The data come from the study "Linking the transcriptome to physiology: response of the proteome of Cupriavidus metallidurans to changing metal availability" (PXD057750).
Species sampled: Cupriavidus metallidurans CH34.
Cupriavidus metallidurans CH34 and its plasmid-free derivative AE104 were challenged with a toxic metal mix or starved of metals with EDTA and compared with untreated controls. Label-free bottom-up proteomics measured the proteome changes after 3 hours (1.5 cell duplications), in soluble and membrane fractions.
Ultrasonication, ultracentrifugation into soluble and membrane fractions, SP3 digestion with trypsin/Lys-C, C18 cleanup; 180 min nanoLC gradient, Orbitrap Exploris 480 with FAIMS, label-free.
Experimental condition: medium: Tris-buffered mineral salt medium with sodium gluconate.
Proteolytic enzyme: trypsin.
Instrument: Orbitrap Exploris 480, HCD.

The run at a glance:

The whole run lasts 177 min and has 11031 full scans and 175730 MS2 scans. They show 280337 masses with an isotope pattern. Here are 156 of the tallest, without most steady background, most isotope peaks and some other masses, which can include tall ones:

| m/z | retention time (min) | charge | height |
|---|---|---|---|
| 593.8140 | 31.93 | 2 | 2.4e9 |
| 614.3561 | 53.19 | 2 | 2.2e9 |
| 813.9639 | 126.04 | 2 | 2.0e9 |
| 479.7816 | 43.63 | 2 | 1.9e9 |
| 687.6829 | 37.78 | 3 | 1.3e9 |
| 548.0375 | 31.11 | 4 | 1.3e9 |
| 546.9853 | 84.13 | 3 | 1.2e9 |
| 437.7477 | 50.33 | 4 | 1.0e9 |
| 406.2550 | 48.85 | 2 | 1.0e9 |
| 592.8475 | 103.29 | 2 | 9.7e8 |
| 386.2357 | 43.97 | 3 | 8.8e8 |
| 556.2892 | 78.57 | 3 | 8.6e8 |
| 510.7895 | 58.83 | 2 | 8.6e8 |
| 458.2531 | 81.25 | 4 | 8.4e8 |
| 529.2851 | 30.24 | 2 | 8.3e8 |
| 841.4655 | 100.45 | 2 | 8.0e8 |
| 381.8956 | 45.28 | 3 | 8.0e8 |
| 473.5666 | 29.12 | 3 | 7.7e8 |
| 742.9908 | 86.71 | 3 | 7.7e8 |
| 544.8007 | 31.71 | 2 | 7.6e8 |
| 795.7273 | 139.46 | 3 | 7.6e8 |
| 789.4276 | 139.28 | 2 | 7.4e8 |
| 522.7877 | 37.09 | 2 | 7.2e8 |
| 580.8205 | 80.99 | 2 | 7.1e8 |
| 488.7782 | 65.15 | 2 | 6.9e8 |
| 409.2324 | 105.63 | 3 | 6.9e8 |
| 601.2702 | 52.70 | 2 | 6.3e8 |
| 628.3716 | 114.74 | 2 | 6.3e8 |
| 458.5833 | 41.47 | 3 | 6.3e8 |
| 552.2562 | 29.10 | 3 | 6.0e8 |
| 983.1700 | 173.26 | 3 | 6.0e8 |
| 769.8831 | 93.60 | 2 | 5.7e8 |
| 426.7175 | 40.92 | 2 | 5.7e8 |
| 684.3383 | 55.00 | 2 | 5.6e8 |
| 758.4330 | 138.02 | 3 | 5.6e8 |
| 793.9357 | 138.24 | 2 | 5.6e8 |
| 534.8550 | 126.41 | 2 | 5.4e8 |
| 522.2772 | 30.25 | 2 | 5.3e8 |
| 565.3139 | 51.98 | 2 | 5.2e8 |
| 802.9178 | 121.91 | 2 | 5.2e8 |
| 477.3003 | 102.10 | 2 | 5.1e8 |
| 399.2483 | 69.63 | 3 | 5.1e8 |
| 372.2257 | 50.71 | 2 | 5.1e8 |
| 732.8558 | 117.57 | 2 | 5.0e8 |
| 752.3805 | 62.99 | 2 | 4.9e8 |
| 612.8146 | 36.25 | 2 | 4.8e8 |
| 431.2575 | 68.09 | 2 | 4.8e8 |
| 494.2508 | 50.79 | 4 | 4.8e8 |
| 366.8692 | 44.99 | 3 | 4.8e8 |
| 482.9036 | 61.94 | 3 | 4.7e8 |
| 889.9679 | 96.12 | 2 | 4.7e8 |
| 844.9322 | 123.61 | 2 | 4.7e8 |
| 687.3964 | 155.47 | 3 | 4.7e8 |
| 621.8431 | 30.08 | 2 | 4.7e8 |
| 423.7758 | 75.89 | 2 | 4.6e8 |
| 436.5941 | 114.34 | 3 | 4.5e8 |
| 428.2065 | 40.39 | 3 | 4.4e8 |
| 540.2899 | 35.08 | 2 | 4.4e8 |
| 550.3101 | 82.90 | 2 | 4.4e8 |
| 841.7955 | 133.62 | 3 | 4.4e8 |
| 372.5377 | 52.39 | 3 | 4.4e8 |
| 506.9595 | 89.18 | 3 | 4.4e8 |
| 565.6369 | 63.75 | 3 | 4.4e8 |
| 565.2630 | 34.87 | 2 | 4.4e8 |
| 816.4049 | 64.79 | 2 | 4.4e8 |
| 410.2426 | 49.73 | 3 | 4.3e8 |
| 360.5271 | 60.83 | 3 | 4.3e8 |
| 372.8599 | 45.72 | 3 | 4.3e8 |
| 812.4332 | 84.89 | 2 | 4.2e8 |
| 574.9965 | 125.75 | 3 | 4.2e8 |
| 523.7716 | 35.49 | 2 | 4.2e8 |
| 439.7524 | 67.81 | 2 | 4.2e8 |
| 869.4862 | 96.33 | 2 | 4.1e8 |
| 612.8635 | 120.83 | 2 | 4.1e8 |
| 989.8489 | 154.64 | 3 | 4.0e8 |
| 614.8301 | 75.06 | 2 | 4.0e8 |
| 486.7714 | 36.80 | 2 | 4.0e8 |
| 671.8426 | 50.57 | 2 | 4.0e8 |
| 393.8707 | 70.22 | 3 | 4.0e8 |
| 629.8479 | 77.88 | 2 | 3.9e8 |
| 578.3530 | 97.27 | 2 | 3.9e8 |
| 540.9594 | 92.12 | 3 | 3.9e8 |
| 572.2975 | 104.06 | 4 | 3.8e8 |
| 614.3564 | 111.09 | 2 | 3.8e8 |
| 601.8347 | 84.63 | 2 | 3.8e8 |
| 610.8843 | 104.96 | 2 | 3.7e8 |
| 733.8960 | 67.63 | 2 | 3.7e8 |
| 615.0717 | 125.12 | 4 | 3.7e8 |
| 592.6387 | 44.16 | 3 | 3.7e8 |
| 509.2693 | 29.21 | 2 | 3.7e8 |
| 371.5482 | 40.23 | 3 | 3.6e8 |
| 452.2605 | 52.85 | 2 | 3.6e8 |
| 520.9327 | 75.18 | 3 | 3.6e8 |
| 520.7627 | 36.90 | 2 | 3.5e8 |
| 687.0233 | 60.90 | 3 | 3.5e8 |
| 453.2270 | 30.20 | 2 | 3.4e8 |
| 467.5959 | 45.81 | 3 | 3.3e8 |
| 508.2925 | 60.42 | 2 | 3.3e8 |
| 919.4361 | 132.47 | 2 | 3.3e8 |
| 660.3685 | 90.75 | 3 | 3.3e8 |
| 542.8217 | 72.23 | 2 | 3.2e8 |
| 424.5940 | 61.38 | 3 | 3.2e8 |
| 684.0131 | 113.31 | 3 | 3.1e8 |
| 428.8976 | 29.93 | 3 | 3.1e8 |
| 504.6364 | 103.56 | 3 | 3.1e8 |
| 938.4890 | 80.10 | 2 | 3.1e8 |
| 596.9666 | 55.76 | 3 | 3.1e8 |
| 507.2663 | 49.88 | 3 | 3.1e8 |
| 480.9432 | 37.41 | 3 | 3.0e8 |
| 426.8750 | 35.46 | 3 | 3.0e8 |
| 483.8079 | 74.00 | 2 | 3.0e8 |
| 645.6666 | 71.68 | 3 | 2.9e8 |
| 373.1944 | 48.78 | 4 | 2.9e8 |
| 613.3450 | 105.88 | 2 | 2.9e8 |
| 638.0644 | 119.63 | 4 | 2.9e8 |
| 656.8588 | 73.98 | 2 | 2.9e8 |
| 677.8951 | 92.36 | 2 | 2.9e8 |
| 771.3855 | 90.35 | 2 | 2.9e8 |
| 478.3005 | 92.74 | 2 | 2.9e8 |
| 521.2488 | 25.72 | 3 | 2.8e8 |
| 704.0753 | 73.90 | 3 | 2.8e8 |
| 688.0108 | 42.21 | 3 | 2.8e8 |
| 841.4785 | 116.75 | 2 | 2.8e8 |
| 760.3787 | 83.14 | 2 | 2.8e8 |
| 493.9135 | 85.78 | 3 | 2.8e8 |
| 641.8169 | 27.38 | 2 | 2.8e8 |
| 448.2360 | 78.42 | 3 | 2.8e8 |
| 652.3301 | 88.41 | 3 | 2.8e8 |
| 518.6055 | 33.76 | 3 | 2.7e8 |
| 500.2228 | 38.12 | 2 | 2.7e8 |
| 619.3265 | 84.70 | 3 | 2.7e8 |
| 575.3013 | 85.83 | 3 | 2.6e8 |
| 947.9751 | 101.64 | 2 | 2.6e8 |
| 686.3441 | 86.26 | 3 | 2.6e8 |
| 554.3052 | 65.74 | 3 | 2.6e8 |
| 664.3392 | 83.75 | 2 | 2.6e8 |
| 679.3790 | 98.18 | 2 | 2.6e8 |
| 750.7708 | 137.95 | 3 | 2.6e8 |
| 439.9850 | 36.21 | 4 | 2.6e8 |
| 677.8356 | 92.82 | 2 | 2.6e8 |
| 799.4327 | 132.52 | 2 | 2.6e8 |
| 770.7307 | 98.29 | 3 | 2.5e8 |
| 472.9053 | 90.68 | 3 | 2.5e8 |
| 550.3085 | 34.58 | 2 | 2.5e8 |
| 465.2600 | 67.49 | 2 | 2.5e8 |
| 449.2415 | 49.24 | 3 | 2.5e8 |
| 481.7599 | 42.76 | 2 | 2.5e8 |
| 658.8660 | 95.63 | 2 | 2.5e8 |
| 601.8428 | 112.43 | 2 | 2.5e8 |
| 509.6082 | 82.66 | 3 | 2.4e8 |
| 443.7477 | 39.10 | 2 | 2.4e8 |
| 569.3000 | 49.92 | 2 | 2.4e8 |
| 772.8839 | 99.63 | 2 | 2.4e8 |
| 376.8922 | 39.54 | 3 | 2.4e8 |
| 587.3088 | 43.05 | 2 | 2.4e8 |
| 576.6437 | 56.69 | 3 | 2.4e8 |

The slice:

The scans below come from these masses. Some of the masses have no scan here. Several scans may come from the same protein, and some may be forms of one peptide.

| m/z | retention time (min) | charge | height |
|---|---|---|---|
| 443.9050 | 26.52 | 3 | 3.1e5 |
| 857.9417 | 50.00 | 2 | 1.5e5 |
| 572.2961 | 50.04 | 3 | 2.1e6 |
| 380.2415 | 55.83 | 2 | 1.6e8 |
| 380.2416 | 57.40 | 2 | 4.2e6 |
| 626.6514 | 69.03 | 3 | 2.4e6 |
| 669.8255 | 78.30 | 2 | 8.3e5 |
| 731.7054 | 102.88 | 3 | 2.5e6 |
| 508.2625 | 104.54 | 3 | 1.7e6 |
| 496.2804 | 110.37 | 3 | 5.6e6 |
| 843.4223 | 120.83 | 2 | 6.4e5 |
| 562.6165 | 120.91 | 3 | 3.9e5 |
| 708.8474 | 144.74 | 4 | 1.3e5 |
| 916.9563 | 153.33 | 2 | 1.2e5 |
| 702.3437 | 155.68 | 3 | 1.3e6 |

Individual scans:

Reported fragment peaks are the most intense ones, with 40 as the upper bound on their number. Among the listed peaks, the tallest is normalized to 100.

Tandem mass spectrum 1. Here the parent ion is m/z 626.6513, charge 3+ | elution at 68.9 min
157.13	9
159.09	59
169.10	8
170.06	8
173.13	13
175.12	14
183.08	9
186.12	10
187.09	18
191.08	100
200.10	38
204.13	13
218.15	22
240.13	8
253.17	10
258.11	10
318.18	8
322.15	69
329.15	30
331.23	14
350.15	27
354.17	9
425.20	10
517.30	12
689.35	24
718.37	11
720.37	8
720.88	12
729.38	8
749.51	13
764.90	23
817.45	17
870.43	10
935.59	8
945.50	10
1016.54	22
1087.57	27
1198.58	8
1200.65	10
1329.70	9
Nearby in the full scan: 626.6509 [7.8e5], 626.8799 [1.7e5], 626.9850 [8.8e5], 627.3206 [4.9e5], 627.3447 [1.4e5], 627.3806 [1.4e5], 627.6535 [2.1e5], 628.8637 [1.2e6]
Proposed peptide: YWAQELAAQKGDADLAK
ID confidence: 99%
Peaks accounted for:
imm. W 159.09
KG internal 186.12
AQ internal 200.10
y2 218.15
a2 322.15
AQE internal 329.15
y3 331.23
b2 350.15
y5 517.30
y7 689.35
y14-H2O^2 720.37
y14-NH3^2 720.88
y14^2 729.38
y15^2 764.90
y8 817.45
y9 945.50
y10 1016.54
y11 1087.57
y12 1200.65
y13 1329.70

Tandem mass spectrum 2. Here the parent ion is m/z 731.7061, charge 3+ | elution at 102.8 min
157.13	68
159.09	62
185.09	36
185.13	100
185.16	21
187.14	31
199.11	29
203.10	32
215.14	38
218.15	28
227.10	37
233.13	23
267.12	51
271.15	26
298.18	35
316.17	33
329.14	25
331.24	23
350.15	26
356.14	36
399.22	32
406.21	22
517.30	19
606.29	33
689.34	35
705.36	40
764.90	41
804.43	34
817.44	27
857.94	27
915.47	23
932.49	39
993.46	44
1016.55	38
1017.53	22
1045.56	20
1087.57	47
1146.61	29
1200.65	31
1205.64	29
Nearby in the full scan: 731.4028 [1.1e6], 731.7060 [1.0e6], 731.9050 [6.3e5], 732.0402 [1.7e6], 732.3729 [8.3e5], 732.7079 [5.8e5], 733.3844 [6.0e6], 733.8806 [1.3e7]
Relative to scan 1, this peptide measures about 315.16 Da heavier. The peaks in common include scan 1's y3, y5, y7, y8, y10, y11, y12 and y15^2.
Proposed peptide: LAMYWAQELAAQKGDADLAK
ID confidence: 99%
Peaks accounted for:
a2 157.13
imm. W 159.09
b2 185.13
y2 218.15
b3 316.17
AQE internal 329.14
y3 331.24
YW internal 350.15
y5 517.30
y7 689.34
y15^2 764.90
y8 817.44
y16^2 857.94
b8 993.46
y10 1016.55
y11 1087.57
y12 1200.65

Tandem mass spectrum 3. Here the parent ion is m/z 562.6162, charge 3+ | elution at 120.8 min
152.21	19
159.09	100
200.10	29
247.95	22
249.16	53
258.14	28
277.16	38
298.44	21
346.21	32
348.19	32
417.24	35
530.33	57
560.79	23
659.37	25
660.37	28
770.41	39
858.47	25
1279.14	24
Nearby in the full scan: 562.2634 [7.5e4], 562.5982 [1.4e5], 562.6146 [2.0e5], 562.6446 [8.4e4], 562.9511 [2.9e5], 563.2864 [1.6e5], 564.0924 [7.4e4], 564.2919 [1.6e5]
Proposed peptide: YLAMYWAQELAAQK
ID confidence: 99%
Peaks accounted for:
imm. W 159.09
AQ internal 200.10
a2 249.16
y2-NH3 258.14
b2 277.16
y3 346.21
b3 348.19
y5 530.33
y6 659.37
y7-NH3 770.41
y8 858.47

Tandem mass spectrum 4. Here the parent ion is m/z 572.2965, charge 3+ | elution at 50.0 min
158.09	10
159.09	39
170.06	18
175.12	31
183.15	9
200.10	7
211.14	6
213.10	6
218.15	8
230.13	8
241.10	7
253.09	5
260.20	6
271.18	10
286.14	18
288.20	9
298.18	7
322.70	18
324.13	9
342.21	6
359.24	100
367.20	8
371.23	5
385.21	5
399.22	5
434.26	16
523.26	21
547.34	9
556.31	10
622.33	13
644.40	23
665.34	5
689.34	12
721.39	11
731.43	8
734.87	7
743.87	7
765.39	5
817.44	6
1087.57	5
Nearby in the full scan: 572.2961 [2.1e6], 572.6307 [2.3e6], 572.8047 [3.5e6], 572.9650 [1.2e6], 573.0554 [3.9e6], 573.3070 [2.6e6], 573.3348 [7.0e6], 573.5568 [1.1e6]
Compared with scan 1, this peptide measures about 163.06 Da lighter. The peaks in common include scan 1's y2, y7, y8 and y11.
Proposed peptide: WAQELAAQKGDADLAK
ID confidence: 90%
Peaks accounted for:
imm. W 159.09
y2 218.15
a2 230.13
y7 689.34
y8 817.44
y11 1087.57

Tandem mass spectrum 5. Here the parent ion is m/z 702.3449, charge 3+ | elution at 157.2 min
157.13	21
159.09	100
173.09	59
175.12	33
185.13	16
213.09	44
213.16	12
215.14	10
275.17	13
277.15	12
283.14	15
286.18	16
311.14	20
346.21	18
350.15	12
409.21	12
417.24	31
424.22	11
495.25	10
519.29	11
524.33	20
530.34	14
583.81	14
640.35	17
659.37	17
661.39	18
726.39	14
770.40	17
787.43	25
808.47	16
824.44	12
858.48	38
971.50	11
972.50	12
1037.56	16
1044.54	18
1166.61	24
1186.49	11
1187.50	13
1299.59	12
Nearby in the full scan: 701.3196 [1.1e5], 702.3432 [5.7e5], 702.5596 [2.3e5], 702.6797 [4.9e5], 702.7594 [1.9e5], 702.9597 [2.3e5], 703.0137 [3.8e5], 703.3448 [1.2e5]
Against scan 3, the neutral mass is about 419.19 Da heavier. Shared peaks include that scan's y3, y6 and y8.
Proposed peptide: GSQFYLAMYWAQELAAQK
ID confidence: 90%
Peaks accounted for:
imm. W 159.09
y2 275.17
y3 346.21
y4 417.24
FYL internal 424.22
y6 659.37
y7-NH3 770.40
y7 787.43
y8 858.48
y9 1044.54

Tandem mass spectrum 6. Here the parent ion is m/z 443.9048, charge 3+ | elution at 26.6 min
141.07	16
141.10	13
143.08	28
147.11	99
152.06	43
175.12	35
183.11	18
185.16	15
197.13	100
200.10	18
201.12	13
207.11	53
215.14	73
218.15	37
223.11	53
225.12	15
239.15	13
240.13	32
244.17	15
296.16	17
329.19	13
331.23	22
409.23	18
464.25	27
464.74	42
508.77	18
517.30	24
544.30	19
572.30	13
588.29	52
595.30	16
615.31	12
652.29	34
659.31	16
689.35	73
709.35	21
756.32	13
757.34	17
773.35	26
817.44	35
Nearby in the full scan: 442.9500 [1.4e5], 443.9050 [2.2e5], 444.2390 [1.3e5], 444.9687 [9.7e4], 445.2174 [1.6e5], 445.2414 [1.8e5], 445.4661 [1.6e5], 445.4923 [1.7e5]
Against scan 4, the neutral mass is about 385.18 Da lighter. Shared peaks include that scan's y2, y7 and y8.
Proposed peptide: ELAAQKGDADLAK
ID confidence: 99%
Peaks accounted for:
AA internal 143.08
y1 147.11
AQ internal 200.10
y2-NH3 201.12
a2 215.14
y2 218.15
b2-H2O 225.12
b3-H2O 296.16
y3 331.23
y8^2 409.23
y9-H2O^2 464.25
y9-NH3^2 464.74
y10^2 508.77
y5 517.30
y11^2 544.30
y7 689.35
y8 817.44

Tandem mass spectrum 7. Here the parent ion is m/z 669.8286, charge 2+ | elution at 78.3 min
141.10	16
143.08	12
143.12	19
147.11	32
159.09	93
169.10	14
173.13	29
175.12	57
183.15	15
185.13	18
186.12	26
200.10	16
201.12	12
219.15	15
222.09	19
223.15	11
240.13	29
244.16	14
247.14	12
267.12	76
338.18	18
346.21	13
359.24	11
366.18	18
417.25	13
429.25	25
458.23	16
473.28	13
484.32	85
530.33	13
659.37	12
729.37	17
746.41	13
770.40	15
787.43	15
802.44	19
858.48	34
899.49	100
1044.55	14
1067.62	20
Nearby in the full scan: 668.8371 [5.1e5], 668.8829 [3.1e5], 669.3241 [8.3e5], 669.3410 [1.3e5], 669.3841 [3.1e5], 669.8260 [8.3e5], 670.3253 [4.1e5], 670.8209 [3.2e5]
Relative to scan 3, this peptide measures about 347.18 Da lighter. Shared peaks include that scan's y3, y5 and y6.
Proposed peptide: MYWAQELAAQK
ID confidence: 99%
Peaks accounted for:
y1 147.11
imm. W 159.09
a2 267.12
y3 346.21
y4 417.25
y5 530.33
y6 659.37
y7-NH3 770.40
y7 787.43
y9 1044.55

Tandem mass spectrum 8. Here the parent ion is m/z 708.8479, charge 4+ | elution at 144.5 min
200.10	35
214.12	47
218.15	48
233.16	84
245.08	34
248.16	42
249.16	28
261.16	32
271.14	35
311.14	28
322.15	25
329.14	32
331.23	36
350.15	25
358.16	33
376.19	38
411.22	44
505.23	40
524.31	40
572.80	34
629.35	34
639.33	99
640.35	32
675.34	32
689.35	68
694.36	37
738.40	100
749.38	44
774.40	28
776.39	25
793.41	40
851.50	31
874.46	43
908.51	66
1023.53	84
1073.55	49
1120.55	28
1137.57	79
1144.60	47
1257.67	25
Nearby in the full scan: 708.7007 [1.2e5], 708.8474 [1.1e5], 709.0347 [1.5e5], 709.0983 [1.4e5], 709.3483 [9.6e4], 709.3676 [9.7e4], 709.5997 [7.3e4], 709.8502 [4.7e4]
Proposed peptide: GSQFYLAMYWAQELAAQK(+57.02)GDADLAK
ID confidence: 40%
Peaks accounted for:
y2 218.15
AAQ internal 271.14
AQE internal 329.14
y3 331.23
y11^2 572.80
y12^2 629.35
y7 689.35
y15^2 793.41
y8 874.46
y10 1073.55
y11 1144.60
y12 1257.67

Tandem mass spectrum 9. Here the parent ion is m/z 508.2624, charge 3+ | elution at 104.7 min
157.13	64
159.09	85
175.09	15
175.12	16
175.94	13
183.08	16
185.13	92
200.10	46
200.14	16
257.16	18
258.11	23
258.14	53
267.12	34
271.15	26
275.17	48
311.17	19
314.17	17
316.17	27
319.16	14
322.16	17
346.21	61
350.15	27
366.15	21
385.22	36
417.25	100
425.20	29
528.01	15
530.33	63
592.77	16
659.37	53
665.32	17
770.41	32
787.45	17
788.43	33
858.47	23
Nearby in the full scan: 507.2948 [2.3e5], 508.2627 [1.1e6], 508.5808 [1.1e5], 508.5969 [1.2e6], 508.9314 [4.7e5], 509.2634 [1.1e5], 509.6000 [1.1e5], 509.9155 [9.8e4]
Against scan 3, this peptide measures about 163.06 Da lighter. The peaks in common include scan 3's y3, y5, y6 and y8. Shifted by that mass: scan 3's b3 to 185.13 (b2 here).
Proposed peptide: LAMYWAQELAAQK
ID confidence: 99%
Peaks accounted for:
a2 157.13
imm. W 159.09
b2 185.13
AQ internal 200.10
y2-H2O 257.16
QE internal 258.11
y2-NH3 258.14
y2 275.17
ELA internal 314.17
b3 316.17
YW-CO internal 322.16
y3 346.21
YW internal 350.15
AMY internal 366.15
y7-H2O^2 385.22
y4 417.25
y5 530.33
y6 659.37
y7-NH3 770.41
y8 858.47

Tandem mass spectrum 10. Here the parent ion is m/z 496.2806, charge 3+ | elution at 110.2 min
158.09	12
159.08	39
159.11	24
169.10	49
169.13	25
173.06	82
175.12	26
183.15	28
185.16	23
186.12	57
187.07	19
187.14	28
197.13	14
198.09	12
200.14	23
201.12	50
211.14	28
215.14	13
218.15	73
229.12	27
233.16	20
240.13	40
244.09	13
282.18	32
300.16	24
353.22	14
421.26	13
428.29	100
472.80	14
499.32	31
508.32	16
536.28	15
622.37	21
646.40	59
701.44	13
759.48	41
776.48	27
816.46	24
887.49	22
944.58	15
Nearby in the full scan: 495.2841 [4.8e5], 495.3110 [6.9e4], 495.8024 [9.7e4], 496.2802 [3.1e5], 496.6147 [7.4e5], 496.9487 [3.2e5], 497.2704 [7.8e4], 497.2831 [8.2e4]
Proposed peptide: GDADLAK(+57.02)IFAPLAK
ID confidence: 90%
Peaks accounted for:
DA-CO internal 159.08
AP internal 169.10
b2 173.06
PL-CO internal 183.15
DA internal 187.07
y2-H2O 200.14
y2-NH3 201.12
PL internal 211.14
y2 218.15
DL internal 229.12
b3 244.09
APL internal 282.18
ADL internal 300.16
APLA internal 353.22
y4 428.29
y8^2 472.80
y5 499.32
y9^2 508.32
y11^2 622.37
y6 646.40
y7 759.48
y8 944.58

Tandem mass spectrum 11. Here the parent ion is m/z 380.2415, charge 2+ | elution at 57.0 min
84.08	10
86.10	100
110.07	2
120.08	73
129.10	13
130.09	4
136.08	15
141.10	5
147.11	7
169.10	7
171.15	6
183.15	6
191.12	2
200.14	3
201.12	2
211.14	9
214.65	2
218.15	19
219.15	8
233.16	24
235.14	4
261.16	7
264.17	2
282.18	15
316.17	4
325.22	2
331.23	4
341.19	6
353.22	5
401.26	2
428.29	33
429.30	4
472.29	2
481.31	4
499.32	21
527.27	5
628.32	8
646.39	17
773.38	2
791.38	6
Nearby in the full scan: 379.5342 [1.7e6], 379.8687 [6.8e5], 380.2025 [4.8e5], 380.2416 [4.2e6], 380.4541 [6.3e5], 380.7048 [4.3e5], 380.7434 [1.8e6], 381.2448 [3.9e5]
Against scan 10, the neutral mass is about 727.35 Da lighter. Recurring here: scan 10's y2, y4, y5 and y6.
Proposed peptide: IFAPLAK
ID confidence: 99%
Peaks accounted for:
imm. K-NH3 84.08
imm. L/I 86.10
imm. F 120.08
y1-H2O 129.10
y1-NH3 130.09
AP-CO internal 141.10
y1 147.11
AP internal 169.10
PL-CO internal 183.15
y2-H2O 200.14
y2-NH3 201.12
PL internal 211.14
y4^2 214.65
y2 218.15
a2 233.16
b2 261.16
APL internal 282.18
FAP internal 316.17
y3 331.23
APLA internal 353.22
y4 428.29
y5 499.32
y6 646.39

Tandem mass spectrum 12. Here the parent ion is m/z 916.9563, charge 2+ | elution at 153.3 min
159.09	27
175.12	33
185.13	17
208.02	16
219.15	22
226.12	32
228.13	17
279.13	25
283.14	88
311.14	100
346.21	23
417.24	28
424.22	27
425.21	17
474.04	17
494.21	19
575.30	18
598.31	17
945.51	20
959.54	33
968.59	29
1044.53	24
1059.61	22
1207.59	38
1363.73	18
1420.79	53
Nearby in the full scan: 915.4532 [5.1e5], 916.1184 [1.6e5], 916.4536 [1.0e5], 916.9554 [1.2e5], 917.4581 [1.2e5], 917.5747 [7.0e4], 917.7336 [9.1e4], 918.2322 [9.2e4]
Compared with scan 5, this peptide measures about 272.11 Da lighter. The peaks in common include that scan's y3, y4 and y9.
Proposed peptide: FYLAMYWAQELAAQK
ID confidence: 90%
Peaks accounted for:
imm. W 159.09
LA internal 185.13
a2 283.14
b2 311.14
y3 346.21
y4 417.24
b3 424.22
y9 1044.53
y10 1207.59

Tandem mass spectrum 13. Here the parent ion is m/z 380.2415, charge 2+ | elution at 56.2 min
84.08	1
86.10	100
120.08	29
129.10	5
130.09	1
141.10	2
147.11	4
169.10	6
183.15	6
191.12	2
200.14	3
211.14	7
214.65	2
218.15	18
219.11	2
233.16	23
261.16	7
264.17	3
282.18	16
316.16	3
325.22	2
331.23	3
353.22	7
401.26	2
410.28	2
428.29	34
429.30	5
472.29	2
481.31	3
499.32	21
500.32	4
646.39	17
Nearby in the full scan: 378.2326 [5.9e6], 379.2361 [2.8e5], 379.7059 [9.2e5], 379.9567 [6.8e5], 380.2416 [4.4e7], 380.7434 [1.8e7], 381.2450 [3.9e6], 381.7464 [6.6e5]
Same precursor as scan 11. The peaks in common include scan 11's b2, y1, y2, y3, y4, y4^2, y5 and y6.
Proposed peptide: IFAPLAK
ID confidence: 99%
Peaks accounted for:
imm. K-NH3 84.08
imm. L/I 86.10
imm. F 120.08
y1-H2O 129.10
y1-NH3 130.09
AP-CO internal 141.10
y1 147.11
AP internal 169.10
PL-CO internal 183.15
FA-CO internal 191.12
y2-H2O 200.14
PL internal 211.14
y4^2 214.65
y2 218.15
FA internal 219.11
a2 233.16
b2 261.16
APL internal 282.18
FAP internal 316.16
y3 331.23
APLA internal 353.22
y4-H2O 410.28
y4 428.29
y5 499.32
y6 646.39

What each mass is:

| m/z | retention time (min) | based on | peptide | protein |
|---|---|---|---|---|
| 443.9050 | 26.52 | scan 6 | ELAAQKGDADLAK | icdA |
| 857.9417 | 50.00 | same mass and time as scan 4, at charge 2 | WAQELAAQKGDADLAK | icdA |
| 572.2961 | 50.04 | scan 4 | WAQELAAQKGDADLAK | icdA |
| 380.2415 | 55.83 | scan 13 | IFAPLAK | icdA |
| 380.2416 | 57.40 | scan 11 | IFAPLAK | icdA |
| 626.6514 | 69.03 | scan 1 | YWAQELAAQKGDADLAK | icdA |
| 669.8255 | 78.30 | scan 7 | MYWAQELAAQK | icdA |
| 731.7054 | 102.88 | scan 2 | LAMYWAQELAAQKGDADLAK | icdA |
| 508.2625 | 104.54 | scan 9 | LAMYWAQELAAQK | icdA |
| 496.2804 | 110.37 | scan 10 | GDADLAK(+57.02)IFAPLAK | icdA |
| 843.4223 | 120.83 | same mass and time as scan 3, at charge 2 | YLAMYWAQELAAQK | icdA |
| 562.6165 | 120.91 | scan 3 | YLAMYWAQELAAQK | icdA |
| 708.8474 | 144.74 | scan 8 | GSQFYLAMYWAQELAAQK(+57.02)GDADLAK (only a guess) | icdA, if the peptide is right |
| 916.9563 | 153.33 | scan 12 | FYLAMYWAQELAAQK | icdA |
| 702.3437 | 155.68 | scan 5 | GSQFYLAMYWAQELAAQK | icdA |

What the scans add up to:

- Scans 1, 2, 3, 4, 5, 6, 7, 9, 10, 11, 12 and 13: 11 peptides of Isocitrate dehydrogenase [NADP] (icdA, Q1LGX5). These scans cover residues 663-694 of its 747 residues. Scan 8 may belong here too.